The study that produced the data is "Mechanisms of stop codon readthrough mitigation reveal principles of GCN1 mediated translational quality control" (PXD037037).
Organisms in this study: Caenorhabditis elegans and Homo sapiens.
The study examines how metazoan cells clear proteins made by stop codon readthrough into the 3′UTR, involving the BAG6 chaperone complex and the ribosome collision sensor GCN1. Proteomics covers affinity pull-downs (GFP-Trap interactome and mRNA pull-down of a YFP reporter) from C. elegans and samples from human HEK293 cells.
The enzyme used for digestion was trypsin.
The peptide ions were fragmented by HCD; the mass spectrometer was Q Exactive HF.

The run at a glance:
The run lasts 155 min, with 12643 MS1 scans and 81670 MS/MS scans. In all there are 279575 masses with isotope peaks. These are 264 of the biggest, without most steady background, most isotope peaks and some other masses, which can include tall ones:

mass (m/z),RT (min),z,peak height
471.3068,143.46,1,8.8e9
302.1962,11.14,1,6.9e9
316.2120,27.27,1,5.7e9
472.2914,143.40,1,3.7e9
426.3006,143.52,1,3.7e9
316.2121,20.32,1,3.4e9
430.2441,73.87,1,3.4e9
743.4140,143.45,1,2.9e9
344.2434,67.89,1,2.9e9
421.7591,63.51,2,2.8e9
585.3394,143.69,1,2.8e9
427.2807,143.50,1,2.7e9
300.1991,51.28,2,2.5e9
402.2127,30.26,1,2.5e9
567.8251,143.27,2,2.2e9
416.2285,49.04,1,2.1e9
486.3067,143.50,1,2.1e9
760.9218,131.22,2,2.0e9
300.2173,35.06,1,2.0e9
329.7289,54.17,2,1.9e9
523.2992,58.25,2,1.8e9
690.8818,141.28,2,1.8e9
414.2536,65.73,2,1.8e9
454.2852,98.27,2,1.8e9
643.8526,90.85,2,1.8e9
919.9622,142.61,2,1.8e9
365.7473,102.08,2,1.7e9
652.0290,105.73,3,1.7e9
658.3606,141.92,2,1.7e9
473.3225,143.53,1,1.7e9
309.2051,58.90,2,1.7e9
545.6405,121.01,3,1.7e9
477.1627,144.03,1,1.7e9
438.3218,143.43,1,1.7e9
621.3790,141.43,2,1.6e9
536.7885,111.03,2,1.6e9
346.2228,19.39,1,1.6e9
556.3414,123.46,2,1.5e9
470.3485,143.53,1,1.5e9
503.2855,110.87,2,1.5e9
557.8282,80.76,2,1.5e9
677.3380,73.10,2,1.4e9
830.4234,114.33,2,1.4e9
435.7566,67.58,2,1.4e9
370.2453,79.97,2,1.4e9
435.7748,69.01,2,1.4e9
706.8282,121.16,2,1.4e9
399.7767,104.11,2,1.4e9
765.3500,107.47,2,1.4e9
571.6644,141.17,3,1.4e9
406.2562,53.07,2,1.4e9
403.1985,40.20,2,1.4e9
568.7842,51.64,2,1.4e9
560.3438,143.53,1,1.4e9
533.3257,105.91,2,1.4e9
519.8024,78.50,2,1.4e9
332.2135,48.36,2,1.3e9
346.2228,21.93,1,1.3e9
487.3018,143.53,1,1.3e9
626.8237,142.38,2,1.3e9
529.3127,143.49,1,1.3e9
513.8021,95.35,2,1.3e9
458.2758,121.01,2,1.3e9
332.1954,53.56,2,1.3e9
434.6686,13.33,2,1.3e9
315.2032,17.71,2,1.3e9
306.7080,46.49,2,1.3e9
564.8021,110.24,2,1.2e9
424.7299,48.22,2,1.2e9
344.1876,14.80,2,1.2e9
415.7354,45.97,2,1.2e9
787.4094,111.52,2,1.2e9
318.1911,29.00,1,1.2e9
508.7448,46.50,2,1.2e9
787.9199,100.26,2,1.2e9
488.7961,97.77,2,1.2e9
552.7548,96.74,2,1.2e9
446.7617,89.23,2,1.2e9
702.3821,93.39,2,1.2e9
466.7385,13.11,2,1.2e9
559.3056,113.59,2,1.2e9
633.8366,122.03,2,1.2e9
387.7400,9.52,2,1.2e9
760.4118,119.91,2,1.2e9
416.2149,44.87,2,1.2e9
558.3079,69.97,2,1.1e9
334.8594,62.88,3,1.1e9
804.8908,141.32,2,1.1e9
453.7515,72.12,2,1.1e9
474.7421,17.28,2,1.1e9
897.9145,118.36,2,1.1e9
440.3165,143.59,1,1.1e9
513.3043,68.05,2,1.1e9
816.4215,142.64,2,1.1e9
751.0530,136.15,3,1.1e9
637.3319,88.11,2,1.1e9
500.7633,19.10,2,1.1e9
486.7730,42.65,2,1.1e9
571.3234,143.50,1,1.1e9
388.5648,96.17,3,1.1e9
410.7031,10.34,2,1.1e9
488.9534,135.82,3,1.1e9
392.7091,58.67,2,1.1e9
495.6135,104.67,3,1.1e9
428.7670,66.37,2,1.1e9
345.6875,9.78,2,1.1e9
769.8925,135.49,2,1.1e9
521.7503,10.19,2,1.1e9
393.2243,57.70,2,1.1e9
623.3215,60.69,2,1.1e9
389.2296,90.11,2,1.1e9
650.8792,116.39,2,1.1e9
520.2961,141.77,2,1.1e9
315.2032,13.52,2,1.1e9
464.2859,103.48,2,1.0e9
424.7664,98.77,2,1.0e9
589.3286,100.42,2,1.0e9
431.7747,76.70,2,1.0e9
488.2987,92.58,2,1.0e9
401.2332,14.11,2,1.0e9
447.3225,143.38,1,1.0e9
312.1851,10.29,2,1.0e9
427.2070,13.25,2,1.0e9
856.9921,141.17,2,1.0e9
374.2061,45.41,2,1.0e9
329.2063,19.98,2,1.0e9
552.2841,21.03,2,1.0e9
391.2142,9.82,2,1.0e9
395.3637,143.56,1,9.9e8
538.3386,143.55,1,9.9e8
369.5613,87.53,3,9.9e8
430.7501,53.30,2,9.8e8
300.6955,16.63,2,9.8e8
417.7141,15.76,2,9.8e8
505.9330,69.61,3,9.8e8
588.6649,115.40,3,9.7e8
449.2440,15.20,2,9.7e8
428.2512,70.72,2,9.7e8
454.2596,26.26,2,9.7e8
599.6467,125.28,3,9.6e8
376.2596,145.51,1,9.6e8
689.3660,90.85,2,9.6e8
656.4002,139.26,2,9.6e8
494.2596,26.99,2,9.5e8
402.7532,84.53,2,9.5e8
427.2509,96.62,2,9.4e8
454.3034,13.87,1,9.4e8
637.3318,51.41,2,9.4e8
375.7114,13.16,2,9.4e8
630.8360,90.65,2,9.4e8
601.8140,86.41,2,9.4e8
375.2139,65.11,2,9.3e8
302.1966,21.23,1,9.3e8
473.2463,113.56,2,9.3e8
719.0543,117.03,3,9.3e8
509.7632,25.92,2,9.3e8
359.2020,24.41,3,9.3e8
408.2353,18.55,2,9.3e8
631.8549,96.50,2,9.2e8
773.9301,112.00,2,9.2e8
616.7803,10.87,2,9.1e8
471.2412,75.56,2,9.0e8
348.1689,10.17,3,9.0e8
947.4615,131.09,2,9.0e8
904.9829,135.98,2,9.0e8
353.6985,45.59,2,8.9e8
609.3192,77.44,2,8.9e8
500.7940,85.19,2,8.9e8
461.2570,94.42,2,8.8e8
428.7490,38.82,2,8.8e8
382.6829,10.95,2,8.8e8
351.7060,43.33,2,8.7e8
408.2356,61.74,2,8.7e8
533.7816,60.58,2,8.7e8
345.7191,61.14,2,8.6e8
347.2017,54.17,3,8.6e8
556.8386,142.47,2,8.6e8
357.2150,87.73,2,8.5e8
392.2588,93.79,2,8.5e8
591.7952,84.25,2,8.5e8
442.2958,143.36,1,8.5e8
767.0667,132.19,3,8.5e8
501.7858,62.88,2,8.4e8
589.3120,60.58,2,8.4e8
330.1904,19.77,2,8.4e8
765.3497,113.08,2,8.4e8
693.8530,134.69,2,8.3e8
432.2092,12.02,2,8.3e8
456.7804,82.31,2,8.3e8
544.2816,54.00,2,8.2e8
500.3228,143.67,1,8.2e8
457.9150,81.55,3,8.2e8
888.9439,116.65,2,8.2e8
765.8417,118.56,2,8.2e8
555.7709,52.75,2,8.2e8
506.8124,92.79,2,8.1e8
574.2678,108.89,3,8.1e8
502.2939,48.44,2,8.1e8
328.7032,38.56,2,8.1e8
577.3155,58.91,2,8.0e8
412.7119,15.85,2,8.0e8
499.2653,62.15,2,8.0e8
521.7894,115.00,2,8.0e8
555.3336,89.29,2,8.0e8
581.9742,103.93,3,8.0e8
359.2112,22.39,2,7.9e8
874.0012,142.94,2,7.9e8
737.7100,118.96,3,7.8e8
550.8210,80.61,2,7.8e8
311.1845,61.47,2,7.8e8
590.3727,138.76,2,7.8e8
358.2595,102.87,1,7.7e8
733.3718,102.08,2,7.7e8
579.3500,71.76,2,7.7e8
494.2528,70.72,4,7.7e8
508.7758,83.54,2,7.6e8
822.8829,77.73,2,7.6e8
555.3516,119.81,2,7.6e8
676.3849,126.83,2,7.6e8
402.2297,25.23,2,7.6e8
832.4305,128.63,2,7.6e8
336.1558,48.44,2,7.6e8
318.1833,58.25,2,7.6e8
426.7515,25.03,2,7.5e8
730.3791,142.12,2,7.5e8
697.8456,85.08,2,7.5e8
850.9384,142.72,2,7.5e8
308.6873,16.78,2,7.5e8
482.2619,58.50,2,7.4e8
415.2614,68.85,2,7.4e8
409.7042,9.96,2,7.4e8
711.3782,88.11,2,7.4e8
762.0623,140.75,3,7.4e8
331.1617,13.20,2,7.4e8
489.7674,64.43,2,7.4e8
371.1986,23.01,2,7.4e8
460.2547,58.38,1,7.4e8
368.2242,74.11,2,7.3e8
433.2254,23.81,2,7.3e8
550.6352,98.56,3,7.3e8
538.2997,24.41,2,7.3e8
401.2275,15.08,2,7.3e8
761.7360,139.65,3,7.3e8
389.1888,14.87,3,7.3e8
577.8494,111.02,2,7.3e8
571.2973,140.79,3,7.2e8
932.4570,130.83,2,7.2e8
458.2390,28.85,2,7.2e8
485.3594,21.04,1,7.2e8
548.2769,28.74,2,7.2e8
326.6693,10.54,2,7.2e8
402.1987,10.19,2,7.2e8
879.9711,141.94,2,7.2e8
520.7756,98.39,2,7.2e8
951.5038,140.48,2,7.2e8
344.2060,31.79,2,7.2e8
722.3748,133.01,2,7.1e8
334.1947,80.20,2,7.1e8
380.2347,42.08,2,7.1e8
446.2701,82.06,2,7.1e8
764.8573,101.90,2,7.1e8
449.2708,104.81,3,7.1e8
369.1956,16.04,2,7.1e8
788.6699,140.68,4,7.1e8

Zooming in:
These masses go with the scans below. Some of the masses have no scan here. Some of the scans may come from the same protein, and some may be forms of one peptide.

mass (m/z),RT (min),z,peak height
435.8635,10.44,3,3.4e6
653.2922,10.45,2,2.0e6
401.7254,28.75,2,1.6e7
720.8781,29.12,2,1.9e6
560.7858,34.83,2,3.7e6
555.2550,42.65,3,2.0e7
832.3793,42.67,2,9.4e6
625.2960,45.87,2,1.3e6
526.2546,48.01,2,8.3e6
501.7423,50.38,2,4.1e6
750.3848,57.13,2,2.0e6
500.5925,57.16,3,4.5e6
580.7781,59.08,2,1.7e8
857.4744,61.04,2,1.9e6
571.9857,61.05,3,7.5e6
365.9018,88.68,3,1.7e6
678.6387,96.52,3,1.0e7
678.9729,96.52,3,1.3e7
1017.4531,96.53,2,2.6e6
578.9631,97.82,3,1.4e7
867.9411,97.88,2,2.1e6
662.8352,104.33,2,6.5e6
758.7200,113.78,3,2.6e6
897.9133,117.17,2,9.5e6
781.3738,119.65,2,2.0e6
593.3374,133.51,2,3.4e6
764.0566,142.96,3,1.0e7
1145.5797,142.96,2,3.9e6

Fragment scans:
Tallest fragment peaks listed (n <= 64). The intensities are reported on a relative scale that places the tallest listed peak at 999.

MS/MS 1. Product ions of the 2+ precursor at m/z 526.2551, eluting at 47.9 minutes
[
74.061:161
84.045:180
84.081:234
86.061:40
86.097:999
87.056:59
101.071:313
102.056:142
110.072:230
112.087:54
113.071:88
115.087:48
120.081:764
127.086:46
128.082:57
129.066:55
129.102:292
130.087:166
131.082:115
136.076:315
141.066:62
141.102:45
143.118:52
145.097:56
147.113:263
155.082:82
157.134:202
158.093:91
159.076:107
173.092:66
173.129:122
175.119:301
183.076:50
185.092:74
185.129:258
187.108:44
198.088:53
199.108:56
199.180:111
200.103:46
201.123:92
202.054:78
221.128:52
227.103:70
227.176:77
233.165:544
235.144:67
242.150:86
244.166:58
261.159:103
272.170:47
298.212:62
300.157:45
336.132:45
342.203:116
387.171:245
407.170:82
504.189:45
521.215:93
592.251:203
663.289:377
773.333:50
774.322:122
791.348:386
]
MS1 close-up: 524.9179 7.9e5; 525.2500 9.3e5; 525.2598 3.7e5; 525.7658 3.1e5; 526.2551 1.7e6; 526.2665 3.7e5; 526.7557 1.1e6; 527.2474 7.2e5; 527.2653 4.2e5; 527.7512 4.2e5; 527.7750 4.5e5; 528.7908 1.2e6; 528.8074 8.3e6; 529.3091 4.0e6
Interpretation: no confident match

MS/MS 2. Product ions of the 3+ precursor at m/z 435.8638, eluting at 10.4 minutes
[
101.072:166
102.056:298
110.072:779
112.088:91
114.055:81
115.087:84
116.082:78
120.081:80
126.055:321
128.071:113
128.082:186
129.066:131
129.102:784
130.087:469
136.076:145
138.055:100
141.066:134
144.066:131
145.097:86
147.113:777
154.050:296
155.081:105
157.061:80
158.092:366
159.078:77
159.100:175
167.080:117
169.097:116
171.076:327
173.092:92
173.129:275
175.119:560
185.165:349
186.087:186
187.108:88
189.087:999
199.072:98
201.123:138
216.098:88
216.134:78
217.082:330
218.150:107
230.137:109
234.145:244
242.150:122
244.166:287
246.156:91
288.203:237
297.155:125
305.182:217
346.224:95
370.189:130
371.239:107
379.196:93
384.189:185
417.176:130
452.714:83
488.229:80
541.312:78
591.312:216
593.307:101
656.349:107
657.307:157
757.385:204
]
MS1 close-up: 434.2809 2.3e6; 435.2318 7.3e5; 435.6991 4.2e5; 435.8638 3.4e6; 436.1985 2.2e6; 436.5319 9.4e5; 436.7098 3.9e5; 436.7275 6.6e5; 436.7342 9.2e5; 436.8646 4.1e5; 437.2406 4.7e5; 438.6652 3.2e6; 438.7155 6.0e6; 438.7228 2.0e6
Interpretation: SENAM[+15.9949]TDHVASK
Certainty: almost certain, 99%
Ions assigned:
E immonium: 102.056
H immonium: 110.072
y1-H2O+: 129.102
y1-NH3+: 130.087
y1+: 147.113
a2+: 189.087
b2-H2O+: 199.072
y2-H2O+: 216.134
b2+: 217.082
y2+: 234.145
y3+: 305.182
y7-H2O++: 370.189
y7++: 379.196
y8++: 452.714
y9++: 488.229
y5+: 541.312
y7+: 757.385

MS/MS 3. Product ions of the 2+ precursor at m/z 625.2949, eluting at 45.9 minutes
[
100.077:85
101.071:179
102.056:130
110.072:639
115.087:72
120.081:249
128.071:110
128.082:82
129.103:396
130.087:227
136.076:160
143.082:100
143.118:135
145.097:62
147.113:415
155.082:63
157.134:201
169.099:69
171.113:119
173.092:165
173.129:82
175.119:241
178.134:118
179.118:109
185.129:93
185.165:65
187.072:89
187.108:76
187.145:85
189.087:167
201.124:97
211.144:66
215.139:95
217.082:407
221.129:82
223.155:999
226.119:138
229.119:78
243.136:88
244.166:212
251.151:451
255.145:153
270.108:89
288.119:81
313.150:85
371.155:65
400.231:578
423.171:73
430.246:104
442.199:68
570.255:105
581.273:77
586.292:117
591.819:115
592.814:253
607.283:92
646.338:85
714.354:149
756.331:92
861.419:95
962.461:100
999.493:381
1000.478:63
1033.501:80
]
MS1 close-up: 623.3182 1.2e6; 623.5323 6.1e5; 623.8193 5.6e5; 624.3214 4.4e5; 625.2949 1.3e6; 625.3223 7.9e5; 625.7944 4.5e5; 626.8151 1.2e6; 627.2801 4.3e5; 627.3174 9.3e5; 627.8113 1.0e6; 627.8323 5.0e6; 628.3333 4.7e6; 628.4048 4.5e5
Interpretation: SEATFQADPAGR
Certainty: almost certain, 99%
Ions assigned:
Q immonium: 101.071
E immonium: 102.056
F immonium: 120.081
y1+: 175.119
a2+: 189.087
b2+: 217.082
int. PAG: 226.119
b3-H2O+: 270.108
b3+: 288.119
b4-H2O+: 371.155
y4+: 400.231
y6+: 586.292
y7+: 714.354
y8+: 861.419
y9+: 962.461
y10+: 1033.501

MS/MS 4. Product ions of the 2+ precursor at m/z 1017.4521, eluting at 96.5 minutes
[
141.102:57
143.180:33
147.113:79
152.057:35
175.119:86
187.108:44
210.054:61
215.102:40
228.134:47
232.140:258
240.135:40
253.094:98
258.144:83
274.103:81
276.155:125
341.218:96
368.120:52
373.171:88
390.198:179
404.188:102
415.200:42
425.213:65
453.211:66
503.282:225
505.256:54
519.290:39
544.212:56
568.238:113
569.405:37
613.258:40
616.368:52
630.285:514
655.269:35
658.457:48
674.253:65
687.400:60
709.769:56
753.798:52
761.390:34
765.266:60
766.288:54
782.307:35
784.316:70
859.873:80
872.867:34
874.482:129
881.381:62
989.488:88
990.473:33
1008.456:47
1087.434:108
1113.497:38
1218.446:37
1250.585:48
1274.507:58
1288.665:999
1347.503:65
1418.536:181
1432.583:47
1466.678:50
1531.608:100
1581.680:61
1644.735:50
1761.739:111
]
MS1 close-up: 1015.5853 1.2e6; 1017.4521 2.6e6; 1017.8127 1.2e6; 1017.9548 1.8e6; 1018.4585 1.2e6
Interpretation: LSDHDSESTDMEAILNEK
Certainty: almost certain, 99%
Ions assigned:
y1+: 147.113
y2-H2O+: 258.144
y2+: 276.155
int. ILN: 341.218
int. DHD: 368.120
y3-NH3+: 373.171
y3+: 390.198
a4+: 425.213
b4+: 453.211
y4+: 503.282
b10++: 544.212
b5+: 568.238
y5+: 616.368
b6+: 655.269
b12++: 674.253
y6+: 687.400
b13++: 709.769
b7-H2O+: 766.288
b7+: 784.316
y15++: 859.873
precursor-H2O++: 1008.456
b10+: 1087.434
b11+: 1218.446
y11+: 1250.585
b12+: 1347.503
b13+: 1418.536
y13+: 1466.678
b14+: 1531.608
y14+: 1581.680
b15+: 1644.735

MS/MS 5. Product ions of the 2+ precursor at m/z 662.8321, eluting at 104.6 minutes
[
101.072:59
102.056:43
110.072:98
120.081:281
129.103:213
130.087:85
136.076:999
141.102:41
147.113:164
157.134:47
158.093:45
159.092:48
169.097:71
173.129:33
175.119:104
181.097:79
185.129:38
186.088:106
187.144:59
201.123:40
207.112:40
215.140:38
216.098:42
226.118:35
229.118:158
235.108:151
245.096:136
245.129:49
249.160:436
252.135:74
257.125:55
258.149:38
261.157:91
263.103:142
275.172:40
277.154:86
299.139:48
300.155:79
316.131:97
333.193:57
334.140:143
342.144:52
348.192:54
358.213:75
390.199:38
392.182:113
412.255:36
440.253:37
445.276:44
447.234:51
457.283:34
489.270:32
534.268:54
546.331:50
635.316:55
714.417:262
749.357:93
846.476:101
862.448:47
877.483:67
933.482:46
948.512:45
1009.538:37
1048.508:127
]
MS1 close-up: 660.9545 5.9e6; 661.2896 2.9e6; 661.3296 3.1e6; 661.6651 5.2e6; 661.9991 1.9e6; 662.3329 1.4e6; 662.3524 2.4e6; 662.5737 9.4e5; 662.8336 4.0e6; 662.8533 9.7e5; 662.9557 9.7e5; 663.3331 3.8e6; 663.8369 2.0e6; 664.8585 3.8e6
Interpretation: YLDALNTSNWK
Certainty: almost certain, 99%
Ions assigned:
y1-H2O+: 129.103
y1-NH3+: 130.087
Y immonium: 136.076
y1+: 147.113
W immonium: 159.092
a2+: 249.160
b2+: 277.154
int. LDA: 300.155
y2+: 333.193
b3+: 392.182
y3+: 447.234
y4+: 534.268
y5+: 635.316
y6+: 749.357
y7+: 862.448
y8+: 933.482
y9+: 1048.508

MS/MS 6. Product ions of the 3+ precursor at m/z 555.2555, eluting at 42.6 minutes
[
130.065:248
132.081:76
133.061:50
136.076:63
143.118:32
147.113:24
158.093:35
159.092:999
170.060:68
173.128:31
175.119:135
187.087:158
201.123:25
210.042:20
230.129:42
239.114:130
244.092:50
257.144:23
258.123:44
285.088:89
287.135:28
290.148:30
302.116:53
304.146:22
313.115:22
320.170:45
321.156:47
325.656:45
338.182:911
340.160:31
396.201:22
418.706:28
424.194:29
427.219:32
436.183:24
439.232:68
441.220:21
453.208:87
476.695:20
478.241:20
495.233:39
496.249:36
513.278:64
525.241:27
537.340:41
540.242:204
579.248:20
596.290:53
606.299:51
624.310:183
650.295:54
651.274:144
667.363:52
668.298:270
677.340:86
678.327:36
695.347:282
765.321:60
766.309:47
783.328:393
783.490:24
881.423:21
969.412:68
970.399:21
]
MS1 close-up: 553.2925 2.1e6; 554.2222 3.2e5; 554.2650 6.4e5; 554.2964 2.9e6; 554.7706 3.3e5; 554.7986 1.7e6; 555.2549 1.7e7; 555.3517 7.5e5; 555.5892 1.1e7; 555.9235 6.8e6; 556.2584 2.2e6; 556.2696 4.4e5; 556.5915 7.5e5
Interpretation: VTHTGQAWDQSDYR
Certainty: almost certain, 99%
Ions assigned:
Y immonium: 136.076
y1-NH3+: 158.093
W immonium: 159.092
a2+: 173.128
y1+: 175.119
b2+: 201.123
int. AW-CO: 230.129
int. TH: 239.114
int. DQ: 244.092
int. AW: 258.123
int. TGQ: 287.135
b6-NH3++: 304.146
b3-H2O+: 320.170
y2-NH3+: 321.156
b3+: 338.182
int. THT: 340.160
int. HTGQ: 424.194
y3-NH3+: 436.183
b4+: 439.232
b8++: 441.220
y3+: 453.208
y7-NH3++: 476.695
b5-H2O+: 478.241
b5+: 496.249
y4+: 540.242
b6-H2O+: 606.299
b6+: 624.310
y5-H2O+: 650.295
y5-NH3+: 651.274
y5+: 668.298
b7-H2O+: 677.340
b7-NH3+: 678.327
b7+: 695.347
y6-H2O+: 765.321
y6-NH3+: 766.309
y6+: 783.328
b8+: 881.423
y7+: 969.412

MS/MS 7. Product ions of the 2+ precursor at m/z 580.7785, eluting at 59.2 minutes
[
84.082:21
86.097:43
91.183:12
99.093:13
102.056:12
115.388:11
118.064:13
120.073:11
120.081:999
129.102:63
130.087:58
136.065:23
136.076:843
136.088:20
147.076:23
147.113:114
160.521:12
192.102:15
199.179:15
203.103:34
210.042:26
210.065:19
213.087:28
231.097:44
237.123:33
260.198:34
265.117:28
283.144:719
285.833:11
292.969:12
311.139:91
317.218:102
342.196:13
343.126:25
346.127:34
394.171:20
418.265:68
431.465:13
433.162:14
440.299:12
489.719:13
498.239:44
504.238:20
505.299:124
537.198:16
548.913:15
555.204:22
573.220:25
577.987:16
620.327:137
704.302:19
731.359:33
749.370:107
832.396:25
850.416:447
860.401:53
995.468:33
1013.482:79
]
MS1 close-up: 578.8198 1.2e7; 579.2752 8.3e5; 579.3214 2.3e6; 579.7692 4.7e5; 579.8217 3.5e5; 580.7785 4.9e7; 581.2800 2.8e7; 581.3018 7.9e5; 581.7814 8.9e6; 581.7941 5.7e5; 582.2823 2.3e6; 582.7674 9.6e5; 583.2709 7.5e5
Interpretation: FYTEDSTGLK
Certainty: almost certain, 99%
Ions assigned:
K-NH3 immonium: 84.082
L/I immonium: 86.097
E immonium: 102.056
F immonium: 120.081
y1-H2O+: 129.102
y1-NH3+: 130.087
Y immonium: 136.076
y1+: 147.113
int. TE-CO: 203.103
int. TE-H2O: 213.087
int. TE: 231.097
int. YT-CO: 237.123
y2+: 260.198
int. YT: 265.117
a2+: 283.144
b2+: 311.139
y3+: 317.218
int. TED: 346.127
y4+: 418.265
y9-H2O++: 498.239
y5+: 505.299
y6+: 620.327
y7-H2O+: 731.359
y7+: 749.370
y8-H2O+: 832.396
y8+: 850.416
y9-H2O+: 995.468
y9+: 1013.482

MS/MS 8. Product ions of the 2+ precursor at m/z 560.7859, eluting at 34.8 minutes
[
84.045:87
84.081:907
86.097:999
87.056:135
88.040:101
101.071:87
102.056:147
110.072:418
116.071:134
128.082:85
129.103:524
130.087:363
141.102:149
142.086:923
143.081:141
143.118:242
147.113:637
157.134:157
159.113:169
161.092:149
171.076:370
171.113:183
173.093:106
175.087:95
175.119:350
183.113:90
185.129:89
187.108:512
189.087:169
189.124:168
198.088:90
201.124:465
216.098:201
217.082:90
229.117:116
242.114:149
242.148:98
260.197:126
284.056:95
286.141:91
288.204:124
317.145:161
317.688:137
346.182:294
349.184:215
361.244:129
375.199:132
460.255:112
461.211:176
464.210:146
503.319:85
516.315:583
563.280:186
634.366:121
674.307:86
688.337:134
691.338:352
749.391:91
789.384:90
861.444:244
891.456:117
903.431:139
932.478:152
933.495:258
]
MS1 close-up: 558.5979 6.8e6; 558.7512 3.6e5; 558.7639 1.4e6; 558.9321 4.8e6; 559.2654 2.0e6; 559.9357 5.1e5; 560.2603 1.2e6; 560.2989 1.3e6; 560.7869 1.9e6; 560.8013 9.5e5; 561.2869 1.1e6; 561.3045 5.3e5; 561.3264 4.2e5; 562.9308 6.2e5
Interpretation: STAGIQVDSSR
Certainty: almost certain, 99%
Ions assigned:
Q-NH3 immonium: 84.045
L/I immonium: 86.097
D immonium: 88.040
Q immonium: 101.071
a2+: 161.092
b2-H2O+: 171.076
y1+: 175.119
b2+: 189.087
b3-H2O+: 242.114
int. AGI: 242.148
b4+: 317.145
y3+: 349.184
y4+: 464.210
y5+: 563.280
y6-NH3+: 674.307
y6+: 691.338
y8+: 861.444
y9+: 932.478

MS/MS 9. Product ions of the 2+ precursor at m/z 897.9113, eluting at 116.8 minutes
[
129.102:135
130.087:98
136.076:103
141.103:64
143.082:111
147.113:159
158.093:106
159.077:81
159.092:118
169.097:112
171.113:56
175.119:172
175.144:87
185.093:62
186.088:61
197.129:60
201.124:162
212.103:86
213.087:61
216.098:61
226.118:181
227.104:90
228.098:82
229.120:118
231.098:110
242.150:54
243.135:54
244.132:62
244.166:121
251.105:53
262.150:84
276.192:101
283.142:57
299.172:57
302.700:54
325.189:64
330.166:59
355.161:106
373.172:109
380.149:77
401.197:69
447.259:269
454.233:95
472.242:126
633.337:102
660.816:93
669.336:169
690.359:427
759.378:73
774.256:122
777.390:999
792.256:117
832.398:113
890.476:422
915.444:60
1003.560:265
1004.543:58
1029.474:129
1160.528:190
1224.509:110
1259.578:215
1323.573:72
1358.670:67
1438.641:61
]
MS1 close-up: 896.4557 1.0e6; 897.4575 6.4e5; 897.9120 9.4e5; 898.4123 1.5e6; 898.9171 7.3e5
Interpretation: AATEVVM[+15.9949]NMYPFYSR
Certainty: about even, 55%
Competing matches: AATEVVMNM[+15.9949]YPFYSR [about even, 45%]
The peaks do not settle the modification site.
Ions assigned for the first candidate:
Y immonium: 136.076
b2+: 143.082
y1-NH3+: 158.093
y1+: 175.119
b3-H2O+: 226.118
b3+: 244.132
y2+: 262.150
int. TEV: 330.166
b4-H2O+: 355.161
b4+: 373.172
b5-H2O+: 454.233
b5+: 472.242
y5+: 669.336
b8+: 832.398
y9-CH4SO+: 1160.528
y9+: 1224.509
y10+: 1323.573

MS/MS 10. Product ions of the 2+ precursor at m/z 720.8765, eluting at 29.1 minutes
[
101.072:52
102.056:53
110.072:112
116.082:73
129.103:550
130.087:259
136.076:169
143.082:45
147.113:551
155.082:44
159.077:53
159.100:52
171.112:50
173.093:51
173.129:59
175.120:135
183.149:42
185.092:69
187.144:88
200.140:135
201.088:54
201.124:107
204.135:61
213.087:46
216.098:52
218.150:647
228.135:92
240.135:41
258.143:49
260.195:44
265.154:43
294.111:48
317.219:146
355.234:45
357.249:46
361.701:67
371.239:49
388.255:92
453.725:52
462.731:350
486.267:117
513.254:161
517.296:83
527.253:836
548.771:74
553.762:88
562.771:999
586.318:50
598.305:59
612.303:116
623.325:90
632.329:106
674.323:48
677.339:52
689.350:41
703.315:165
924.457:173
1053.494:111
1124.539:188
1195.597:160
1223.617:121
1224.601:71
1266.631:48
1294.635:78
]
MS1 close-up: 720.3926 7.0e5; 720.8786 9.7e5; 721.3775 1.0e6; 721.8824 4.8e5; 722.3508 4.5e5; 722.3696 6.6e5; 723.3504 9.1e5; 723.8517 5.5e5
Interpretation: TIRDHVSDEAVAK
Certainty: almost certain, 99%
Ions assigned:
E immonium: 102.056
H immonium: 110.072
y1-H2O+: 129.103
y1-NH3+: 130.087
y1+: 147.113
int. AV: 171.112
int. EA-CO: 173.093
a2+: 187.144
y2-H2O+: 200.140
int. EA: 201.088
y2-NH3+: 201.124
y2+: 218.150
y3+: 317.219
b6++: 361.701
b3+: 371.239
y4+: 388.255
b8-H2O++: 453.725
b8++: 462.731
b4+: 486.267
y5+: 517.296
b9++: 527.253
b10-H2O++: 553.762
b10++: 562.771
b11++: 612.303
b5+: 623.325
y6+: 632.329
b8+: 924.457
b9+: 1053.494
b10+: 1124.539
b11+: 1223.617
b12+: 1294.635

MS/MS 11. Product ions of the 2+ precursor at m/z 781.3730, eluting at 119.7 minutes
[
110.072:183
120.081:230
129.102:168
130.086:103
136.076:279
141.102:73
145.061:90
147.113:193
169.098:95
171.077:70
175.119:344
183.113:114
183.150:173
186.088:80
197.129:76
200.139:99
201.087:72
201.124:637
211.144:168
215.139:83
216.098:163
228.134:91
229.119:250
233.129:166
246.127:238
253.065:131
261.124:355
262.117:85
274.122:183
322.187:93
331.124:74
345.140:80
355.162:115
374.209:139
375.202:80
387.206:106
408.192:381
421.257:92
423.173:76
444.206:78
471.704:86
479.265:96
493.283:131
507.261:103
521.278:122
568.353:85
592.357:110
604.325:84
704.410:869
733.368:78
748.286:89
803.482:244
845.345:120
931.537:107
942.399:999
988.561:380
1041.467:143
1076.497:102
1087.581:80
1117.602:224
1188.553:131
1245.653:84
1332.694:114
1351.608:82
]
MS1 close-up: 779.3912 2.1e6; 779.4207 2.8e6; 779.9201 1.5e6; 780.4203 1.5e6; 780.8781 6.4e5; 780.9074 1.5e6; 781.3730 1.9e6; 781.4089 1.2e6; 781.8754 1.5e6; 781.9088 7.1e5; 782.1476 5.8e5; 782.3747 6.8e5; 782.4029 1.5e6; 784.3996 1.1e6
Interpretation: none found

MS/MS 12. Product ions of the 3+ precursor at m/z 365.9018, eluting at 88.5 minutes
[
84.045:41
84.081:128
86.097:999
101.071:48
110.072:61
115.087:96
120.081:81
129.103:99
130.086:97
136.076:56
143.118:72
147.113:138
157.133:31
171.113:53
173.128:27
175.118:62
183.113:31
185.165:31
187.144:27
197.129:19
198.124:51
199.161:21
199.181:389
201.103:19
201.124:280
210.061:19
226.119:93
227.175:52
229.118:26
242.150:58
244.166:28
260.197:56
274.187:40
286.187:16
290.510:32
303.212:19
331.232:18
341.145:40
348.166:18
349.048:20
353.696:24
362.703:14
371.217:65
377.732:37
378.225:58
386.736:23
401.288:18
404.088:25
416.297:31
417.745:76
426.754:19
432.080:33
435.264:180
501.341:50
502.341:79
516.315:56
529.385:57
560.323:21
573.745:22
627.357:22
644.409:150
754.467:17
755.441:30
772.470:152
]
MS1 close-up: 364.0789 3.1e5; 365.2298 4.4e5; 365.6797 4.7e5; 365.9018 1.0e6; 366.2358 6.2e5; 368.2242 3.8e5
Interpretation: LIPQDLLRK
Certainty: almost certain, 99%
Ions assigned:
Q-NH3 immonium: 84.045
K-NH3 immonium: 84.081
L/I immonium: 86.097
Q immonium: 101.071
y1-H2O+: 129.103
y1-NH3+: 130.086
y1+: 147.113
int. PQ-CO: 198.124
a2+: 199.181
int. DL-CO: 201.124
int. PQ: 226.119
b2+: 227.175
int. DL: 229.118
y2-NH3+: 286.187
y7+++: 290.510
y2+: 303.212
int. PQD: 341.145
y6-H2O++: 377.732
y6-NH3++: 378.225
y6++: 386.736
y3+: 416.297
y7-NH3++: 426.754
y7++: 435.264
y4+: 529.385
y5+: 644.409
y6-H2O+: 754.467
y6-NH3+: 755.441
y6+: 772.470

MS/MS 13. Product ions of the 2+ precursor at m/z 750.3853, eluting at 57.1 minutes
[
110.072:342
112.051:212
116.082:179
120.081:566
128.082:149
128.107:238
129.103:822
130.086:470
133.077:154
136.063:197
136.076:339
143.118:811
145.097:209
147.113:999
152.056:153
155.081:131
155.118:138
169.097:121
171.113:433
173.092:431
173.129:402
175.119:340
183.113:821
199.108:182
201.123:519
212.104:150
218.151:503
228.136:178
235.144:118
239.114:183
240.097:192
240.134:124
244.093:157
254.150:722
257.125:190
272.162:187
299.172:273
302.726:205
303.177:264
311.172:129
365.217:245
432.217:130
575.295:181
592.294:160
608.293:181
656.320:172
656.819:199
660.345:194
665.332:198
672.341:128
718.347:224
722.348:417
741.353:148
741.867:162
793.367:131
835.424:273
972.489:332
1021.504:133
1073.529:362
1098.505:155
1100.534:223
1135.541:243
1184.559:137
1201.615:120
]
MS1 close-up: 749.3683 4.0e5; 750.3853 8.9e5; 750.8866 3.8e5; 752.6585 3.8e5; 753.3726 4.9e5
Interpretation: GLQQTHINENFAK
Certainty: almost certain, 99%
Ions assigned:
H immonium: 110.072
F immonium: 120.081
y1-H2O+: 129.103
y1-NH3+: 130.086
a2+: 143.118
y1+: 147.113
b2+: 171.113
y2-NH3+: 201.123
y2+: 218.151
int. IN: 228.136
int. TH: 239.114
int. NE: 244.093
int. QQ: 257.125
b3+: 299.172
y3+: 365.217
y10-H2O++: 592.294
y5+: 608.293
y11-H2O++: 656.320
y11-NH3++: 656.819
b6+: 665.332
y6+: 722.348
precursor-NH3++: 741.867
y7+: 835.424
y8+: 972.489
b9+: 1021.504
y9+: 1073.529
b10+: 1135.541
y10-NH3+: 1184.559
y10+: 1201.615

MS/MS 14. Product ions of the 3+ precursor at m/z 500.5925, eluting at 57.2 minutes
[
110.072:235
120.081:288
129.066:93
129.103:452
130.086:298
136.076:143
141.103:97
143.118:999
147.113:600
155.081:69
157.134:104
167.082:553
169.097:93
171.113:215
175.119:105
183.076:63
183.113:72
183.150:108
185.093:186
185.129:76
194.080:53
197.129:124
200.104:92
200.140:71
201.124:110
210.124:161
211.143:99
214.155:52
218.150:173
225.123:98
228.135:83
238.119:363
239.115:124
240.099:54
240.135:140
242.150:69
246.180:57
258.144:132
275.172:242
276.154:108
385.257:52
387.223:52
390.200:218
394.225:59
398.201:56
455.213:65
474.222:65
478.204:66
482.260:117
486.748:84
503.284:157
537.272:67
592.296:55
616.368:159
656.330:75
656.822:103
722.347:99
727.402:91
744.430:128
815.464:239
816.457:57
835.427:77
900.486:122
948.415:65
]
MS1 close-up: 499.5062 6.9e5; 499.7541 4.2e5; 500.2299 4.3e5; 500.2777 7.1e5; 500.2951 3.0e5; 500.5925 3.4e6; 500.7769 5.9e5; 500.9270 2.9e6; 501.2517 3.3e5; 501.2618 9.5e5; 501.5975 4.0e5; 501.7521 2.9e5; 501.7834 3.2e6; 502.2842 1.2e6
The same neutral mass as scan 13, at another charge and at about the same time. The peaks in common include scan 13's b2+, y1+, y2+, y6+ and y7+.
Interpretation: GLQQTHINENFAK
Certainty: almost certain, 99%
Ions assigned:
H immonium: 110.072
F immonium: 120.081
y1-H2O+: 129.103
y1-NH3+: 130.086
a2+: 143.118
y1+: 147.113
b2+: 171.113
y3++: 183.113
y2-H2O+: 200.140
y2-NH3+: 201.124
y2+: 218.150
y4++: 240.135
y8++: 486.748
y9++: 537.272
y10-H2O++: 592.296
y11-H2O++: 656.330
y11-NH3++: 656.822
y6+: 722.347
y7+: 835.427

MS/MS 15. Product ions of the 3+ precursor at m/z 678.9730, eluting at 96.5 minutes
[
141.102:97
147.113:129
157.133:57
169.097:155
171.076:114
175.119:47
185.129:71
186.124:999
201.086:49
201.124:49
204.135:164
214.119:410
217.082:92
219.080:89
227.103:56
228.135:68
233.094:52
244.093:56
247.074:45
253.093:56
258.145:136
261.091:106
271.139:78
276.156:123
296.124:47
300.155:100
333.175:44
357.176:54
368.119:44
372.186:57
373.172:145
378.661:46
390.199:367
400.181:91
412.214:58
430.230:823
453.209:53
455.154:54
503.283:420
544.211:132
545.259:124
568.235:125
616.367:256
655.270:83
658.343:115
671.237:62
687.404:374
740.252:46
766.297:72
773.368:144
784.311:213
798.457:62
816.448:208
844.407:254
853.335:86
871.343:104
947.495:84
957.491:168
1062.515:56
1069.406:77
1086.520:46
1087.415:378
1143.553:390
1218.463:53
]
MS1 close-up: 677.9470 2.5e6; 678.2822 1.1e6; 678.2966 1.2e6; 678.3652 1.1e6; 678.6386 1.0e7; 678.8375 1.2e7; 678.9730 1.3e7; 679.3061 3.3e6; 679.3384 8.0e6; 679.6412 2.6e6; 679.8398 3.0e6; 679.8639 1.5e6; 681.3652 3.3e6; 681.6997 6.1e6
Interpretation: LSDHDSESTDMEAILNEK selected as M+1
Certainty: almost certain, 99%
Ions assigned:
y1+: 147.113
int. AI-CO: 157.133
int. AI: 185.129
int. EA: 201.086
b2+: 201.124
int. SE: 217.082
int. DM-CO: 219.080
int. LN: 228.135
int. ME-CO: 233.094
int. NE: 244.093
int. DM: 247.074
int. DH: 253.093
y2-H2O+: 258.145
int. ME: 261.091
y2+: 276.156
int. LNE: 357.176
int. DHD: 368.119
y3-H2O+: 372.186
y3-NH3+: 373.172
y3+: 390.199
b4+: 453.209
int. SDHD: 455.154
y4+: 503.283
b10++: 544.211
b5+: 568.235
y5+: 616.367
b6+: 655.270
y6+: 687.404
b7-H2O+: 766.297
b7+: 784.311
y7+: 816.448
b8-H2O+: 853.335
b8+: 871.343
y8+: 947.495
y9+: 1062.515
b10-H2O+: 1069.406
b10+: 1087.415
b11+: 1218.463

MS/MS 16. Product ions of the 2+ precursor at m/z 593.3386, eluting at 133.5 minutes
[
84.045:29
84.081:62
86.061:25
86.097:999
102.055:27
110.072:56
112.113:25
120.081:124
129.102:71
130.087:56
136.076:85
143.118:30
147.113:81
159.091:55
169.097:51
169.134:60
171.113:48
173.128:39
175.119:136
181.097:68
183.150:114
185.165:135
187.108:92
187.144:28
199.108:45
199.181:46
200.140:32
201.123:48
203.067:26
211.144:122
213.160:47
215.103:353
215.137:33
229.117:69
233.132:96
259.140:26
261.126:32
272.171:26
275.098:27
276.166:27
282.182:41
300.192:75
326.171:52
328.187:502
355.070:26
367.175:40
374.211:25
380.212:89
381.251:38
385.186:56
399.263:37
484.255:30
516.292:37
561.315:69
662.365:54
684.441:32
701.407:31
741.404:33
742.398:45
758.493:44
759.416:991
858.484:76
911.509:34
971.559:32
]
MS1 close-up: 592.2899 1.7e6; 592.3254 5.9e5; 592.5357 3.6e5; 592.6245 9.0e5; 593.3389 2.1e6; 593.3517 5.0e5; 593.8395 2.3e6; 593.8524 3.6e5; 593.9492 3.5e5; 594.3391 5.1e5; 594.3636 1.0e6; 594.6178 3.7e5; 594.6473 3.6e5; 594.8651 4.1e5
Interpretation: VDLVPTWVTR
Certainty: almost certain, 99%
Ions assigned:
L/I immonium: 86.097
W immonium: 159.091
int. PT-CO: 171.113
int. VT-CO: 173.128
y1+: 175.119
int. PT-H2O: 181.097
int. LV-CO: 185.165
a2+: 187.108
int. PT: 199.108
int. VT: 201.123
int. LV: 213.160
b2+: 215.103
int. DL: 229.117
y2-NH3+: 259.140
y2+: 276.166
a3+: 300.192
b3+: 328.187
int. PTW-H2O: 367.175
y6++: 380.212
int. PTW: 385.186
int. VPTW: 484.255
y4+: 561.315
y5+: 662.365
y6-H2O+: 741.404
y6+: 759.416
y7+: 858.484
y8+: 971.559

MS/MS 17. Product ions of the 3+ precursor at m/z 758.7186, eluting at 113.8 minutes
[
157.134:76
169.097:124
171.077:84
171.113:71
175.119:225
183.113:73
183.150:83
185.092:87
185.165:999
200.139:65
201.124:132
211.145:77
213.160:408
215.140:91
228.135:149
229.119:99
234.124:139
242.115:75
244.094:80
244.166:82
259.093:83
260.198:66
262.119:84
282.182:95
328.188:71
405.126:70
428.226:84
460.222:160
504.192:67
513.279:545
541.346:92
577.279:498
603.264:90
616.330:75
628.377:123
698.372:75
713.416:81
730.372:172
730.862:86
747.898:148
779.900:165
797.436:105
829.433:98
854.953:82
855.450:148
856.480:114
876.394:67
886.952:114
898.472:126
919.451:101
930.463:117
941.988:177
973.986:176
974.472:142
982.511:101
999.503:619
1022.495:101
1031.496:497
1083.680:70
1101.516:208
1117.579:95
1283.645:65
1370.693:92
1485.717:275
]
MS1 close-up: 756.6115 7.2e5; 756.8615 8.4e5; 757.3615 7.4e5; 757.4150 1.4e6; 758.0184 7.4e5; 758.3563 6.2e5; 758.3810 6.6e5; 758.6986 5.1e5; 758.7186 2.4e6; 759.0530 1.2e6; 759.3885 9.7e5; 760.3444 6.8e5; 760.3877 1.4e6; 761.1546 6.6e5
Interpretation: VIDSSDVVVQVVDARDPM[+15.9949]GTR
Certainty: almost certain, 99%
Ions assigned:
y1+: 175.119
a2+: 185.165
b2+: 213.160
b3+: 328.188
int. DSSD: 405.126
y8-CH4SO++: 428.226
y8++: 460.222
y5-CH4SO+: 513.279
y5+: 577.279
y13-CH4SO++: 698.372
y13++: 730.372
y14++: 779.900
y15-CH4SO++: 797.436
y15++: 829.433
y16-CH4SO++: 854.953
y8-CH4SO+: 855.450
y16++: 886.952
y17-CH4SO++: 898.472
y8+: 919.451
y17++: 930.463
y18-CH4SO++: 941.988
y18++: 973.986
y19-CH4SO++: 999.503
y19-H2O++: 1022.495
y19++: 1031.496

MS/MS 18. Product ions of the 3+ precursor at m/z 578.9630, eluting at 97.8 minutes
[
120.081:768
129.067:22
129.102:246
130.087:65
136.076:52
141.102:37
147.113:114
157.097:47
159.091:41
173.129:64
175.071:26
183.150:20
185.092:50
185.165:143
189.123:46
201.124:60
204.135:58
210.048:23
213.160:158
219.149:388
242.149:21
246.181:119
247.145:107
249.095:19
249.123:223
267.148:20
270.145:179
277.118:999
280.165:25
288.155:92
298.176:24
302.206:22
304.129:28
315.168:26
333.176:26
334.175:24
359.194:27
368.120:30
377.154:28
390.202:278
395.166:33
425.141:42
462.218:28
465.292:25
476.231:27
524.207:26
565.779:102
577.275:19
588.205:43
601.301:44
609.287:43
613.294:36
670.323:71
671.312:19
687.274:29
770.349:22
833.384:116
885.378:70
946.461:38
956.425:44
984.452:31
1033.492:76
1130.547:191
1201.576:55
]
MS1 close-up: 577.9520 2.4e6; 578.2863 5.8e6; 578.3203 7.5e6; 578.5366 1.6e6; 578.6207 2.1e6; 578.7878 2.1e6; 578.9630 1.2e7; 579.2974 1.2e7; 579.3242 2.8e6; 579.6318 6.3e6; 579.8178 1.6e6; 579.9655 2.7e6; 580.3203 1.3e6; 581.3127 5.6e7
Interpretation: VFSSIAPSIYGHDDVK
Certainty: almost certain, 99%
Ions assigned:
F immonium: 120.081
y1-H2O+: 129.102
y1-NH3+: 130.087
Y immonium: 136.076
y1+: 147.113
int. PS-CO: 157.097
int. SI-CO: 173.129
int. SS: 175.071
int. PS: 185.092
int. SI: 201.124
a2+: 219.149
y2+: 246.181
b2+: 247.145
int. SSI-H2O: 270.145
int. PSI-H2O: 280.165
int. SSI: 288.155
int. PSI: 298.176
b3+: 334.175
int. SSIA: 359.194
int. HDD: 368.120
int. GHDD: 425.141
y4+: 476.231
y10++: 565.779
y11++: 601.301
y5+: 613.294
y6+: 670.323
y7+: 833.384
y8+: 946.461
y9+: 1033.492
y10+: 1130.547
y11+: 1201.576

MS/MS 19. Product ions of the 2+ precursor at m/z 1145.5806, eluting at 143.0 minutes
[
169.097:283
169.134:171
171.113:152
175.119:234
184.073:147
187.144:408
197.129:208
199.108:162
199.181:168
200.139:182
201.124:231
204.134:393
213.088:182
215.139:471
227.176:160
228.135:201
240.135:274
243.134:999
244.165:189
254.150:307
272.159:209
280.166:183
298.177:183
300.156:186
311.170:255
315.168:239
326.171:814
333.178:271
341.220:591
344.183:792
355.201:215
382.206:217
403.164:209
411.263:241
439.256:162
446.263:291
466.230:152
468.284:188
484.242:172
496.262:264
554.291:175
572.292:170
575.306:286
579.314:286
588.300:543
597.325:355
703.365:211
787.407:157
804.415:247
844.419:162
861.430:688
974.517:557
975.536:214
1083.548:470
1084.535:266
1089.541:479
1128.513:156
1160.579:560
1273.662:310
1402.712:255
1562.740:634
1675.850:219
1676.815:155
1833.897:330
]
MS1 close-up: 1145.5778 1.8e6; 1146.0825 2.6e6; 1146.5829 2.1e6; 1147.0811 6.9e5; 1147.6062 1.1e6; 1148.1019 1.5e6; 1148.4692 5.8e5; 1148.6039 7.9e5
Interpretation: LETIGTIC[+57.0215]ELADLGTQELEGK
Certainty: almost certain, 99%
Ions assigned:
int. IG: 171.113
y2+: 204.134
a2+: 215.139
b2+: 243.134
int. TIG-H2O: 254.150
int. TIG: 272.159
int. LAD: 300.156
y3-H2O+: 315.168
b3-H2O+: 326.171
y3+: 333.178
b3+: 344.183
int. IC[+57.0215]E: 403.164
b4-H2O+: 439.256
y4+: 446.263
y5+: 575.306
b6-H2O+: 597.325
y6+: 703.365
y7+: 804.415
y8-NH3+: 844.419
y8+: 861.430
y9+: 974.517
y10+: 1089.541
y11+: 1160.579
y12+: 1273.662
y13+: 1402.712
y14+: 1562.740
y15+: 1675.850
y17+: 1833.897

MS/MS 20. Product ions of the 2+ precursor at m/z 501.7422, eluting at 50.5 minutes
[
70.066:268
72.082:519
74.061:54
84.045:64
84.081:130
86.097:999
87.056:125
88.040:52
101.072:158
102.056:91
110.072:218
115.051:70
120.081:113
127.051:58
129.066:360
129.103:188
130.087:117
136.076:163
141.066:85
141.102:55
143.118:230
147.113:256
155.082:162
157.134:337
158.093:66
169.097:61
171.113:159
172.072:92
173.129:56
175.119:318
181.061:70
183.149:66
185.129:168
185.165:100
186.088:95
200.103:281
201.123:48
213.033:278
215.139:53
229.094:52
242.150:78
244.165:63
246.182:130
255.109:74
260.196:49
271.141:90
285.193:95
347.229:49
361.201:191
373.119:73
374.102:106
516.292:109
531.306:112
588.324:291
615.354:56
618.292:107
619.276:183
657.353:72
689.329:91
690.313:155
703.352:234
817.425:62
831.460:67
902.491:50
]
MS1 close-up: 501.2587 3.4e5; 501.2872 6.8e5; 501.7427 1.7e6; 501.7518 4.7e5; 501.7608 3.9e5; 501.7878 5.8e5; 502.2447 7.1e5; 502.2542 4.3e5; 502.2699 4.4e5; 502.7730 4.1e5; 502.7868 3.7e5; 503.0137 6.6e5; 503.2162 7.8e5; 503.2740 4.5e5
Interpretation: AGGNN[+0.9840]GGLWR
Certainty: almost certain, 99%
Ions assigned:
L/I immonium: 86.097
N immonium: 87.056
a2+: 101.072
b2+: 129.066
a3+: 158.093
y1+: 175.119
b3+: 186.088
int. GGN: 229.094
y2+: 361.201
y4+: 531.306
y5+: 588.324
y6+: 703.352

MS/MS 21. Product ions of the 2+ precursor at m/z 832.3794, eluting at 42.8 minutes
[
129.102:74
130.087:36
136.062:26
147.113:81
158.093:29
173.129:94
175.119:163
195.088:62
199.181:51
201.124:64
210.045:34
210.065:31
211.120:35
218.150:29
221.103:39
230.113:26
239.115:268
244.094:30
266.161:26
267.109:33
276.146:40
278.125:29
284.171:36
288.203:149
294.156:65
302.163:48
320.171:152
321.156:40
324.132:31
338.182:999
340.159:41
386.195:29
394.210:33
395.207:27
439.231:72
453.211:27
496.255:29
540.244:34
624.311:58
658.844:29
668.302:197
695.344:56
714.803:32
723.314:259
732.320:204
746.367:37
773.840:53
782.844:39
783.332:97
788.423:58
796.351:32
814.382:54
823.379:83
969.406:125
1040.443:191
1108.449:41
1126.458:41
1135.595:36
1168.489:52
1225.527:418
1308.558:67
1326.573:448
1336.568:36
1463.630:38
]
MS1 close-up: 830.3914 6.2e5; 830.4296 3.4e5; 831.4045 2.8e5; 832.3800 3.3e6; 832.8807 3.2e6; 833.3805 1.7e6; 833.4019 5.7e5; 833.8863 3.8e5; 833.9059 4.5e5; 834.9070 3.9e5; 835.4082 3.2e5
Same neutral mass as scan 6, at another charge and at about the same time. Recurring here: scan 6's b6+, b7+, y1+, y3+, y4+, y5+, y6+ and y7+.
Interpretation: VTHTGQAWDQSDYR
Certainty: almost certain, 99%
Ions assigned:
y1-NH3+: 158.093
a2+: 173.129
y1+: 175.119
b2+: 201.124
int. TH-CO: 211.120
int. TH-H2O: 221.103
int. TH: 239.115
int. DQ: 244.094
b3-H2O+: 320.171
y2-NH3+: 321.156
b3+: 338.182
b4+: 439.231
y3+: 453.211
b5+: 496.255
y4+: 540.244
b6+: 624.311
y5+: 668.302
b7+: 695.344
y12-H2O++: 723.314
y12++: 732.320
y13-H2O++: 773.840
y13++: 782.844
y6+: 783.332
precursor-H2O++: 823.379
y7+: 969.406
y8+: 1040.443
y10+: 1225.527
b12-H2O+: 1308.558
b12+: 1326.573
y12+: 1463.630

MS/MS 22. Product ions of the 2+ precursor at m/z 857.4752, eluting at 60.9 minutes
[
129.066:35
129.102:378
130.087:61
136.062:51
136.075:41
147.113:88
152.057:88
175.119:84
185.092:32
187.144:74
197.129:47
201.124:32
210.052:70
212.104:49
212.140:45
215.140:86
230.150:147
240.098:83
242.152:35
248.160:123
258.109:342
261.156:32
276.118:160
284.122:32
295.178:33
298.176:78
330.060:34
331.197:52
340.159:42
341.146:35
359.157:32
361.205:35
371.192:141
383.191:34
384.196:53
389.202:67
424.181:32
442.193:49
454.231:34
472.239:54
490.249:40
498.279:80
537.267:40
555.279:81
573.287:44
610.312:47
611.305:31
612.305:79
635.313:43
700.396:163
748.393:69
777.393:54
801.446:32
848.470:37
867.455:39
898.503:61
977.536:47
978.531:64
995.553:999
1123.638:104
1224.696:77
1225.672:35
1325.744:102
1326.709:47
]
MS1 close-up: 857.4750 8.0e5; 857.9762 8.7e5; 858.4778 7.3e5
Interpretation: SSTITTKPPTPNQITK
Certainty: almost certain, 99%
Ions assigned:
y1-H2O+: 129.102
y1-NH3+: 130.087
y1+: 147.113
int. TI-CO: 187.144
int. TI-H2O: 197.129
int. PN: 212.104
int. TI: 215.140
y2-H2O+: 230.150
int. QI: 242.152
y2+: 248.160
b3-H2O+: 258.109
b3+: 276.118
int. TTK: 331.197
int. PNQ: 340.159
a4+: 361.205
b4-H2O+: 371.192
b4+: 389.202
b5-H2O+: 472.239
b5+: 490.249
y9++: 498.279
b6-H2O+: 573.287
int. PPTPNQ: 635.313
y6+: 700.396
y7+: 801.446
precursor-H2O++: 848.470
y8+: 898.503
y9-H2O+: 977.536
y9-NH3+: 978.531
y9+: 995.553
y10+: 1123.638
y11+: 1224.696
y12+: 1325.744

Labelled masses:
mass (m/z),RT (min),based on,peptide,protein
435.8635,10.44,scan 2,SENAM[+15.9949]TDHVASK,znf-622
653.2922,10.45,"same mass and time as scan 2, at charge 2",SENAM[+15.9949]TDHVASK,znf-622
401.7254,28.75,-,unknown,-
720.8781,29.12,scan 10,TIRDHVSDEAVAK,mcm-2
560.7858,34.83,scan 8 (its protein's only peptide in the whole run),STAGIQVDSSR,mrps-23 (rests on one peptide)
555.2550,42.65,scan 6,VTHTGQAWDQSDYR,nduf-6
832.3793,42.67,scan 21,VTHTGQAWDQSDYR,nduf-6
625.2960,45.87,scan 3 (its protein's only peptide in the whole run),SEATFQADPAGR,BAAT/acyl-CoA thioester hydrolase protein (O45003) (rests on one peptide)
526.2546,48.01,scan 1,unknown,-
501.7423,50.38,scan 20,AGGNN[+0.9840]GGLWR,sec-61.b
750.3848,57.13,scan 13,GLQQTHINENFAK,T27F2.1
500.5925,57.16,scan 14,GLQQTHINENFAK,T27F2.1
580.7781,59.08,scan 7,FYTEDSTGLK,sec-61.b
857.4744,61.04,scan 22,SSTITTKPPTPNQITK,nduf-6
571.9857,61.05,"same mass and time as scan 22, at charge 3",SSTITTKPPTPNQITK,nduf-6
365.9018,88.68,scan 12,LIPQDLLRK,mcm-2
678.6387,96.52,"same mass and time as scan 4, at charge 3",LSDHDSESTDMEAILNEK,DOMON domain-containing protein (Q23031)
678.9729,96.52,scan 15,LSDHDSESTDMEAILNEK selected as M+1,DOMON domain-containing protein (Q23031)
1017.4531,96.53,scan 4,LSDHDSESTDMEAILNEK,DOMON domain-containing protein (Q23031)
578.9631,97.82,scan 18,VFSSIAPSIYGHDDVK,mcm-2
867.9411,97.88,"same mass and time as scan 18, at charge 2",VFSSIAPSIYGHDDVK,mcm-2
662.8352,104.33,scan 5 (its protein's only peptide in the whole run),YLDALNTSNWK,DUF4440 domain-containing protein (G5ECA7) (rests on one peptide)
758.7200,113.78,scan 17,VIDSSDVVVQVVDARDPM[+15.9949]GTR,ngp-1
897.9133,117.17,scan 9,AATEVVM[+15.9949]NMYPFYSR (site uncertain),mcm-2
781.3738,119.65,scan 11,unknown,-
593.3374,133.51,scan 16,VDLVPTWVTR,ngp-1
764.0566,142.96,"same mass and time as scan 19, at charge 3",LETIGTIC[+57.0215]ELADLGTQELEGK,pes-9
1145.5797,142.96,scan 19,LETIGTIC[+57.0215]ELADLGTQELEGK,pes-9

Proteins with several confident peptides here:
- Scans 6, 21 and 22: 2 peptides of Probable NADH dehydrogenase [ubiquinone] iron-sulfur protein 6, mitochondrial (nduf-6, Q19724). These scans cover residues 19-34 and 42-55 of its 140 residues.
- Scans 7 and 20: 2 peptides of Protein transport protein Sec61 subunit beta (sec-61.b, Q95XS2). These scans cover residues 31-50 of its 81 residues.
- Scans 9, 10, 12 and 18: 4 peptides of DNA replication licensing factor MCM2 (mcm-2, Q9XXI9). These scans cover residues 154-166, 238-252, 452-467 and 688-696 of its 881 residues.
- Scans 16 and 17: 2 peptides of Nucleolar GTP-binding protein 2 (ngp-1, Q9XXN4). These scans cover residues 228-248 and 272-281 of its 651 residues.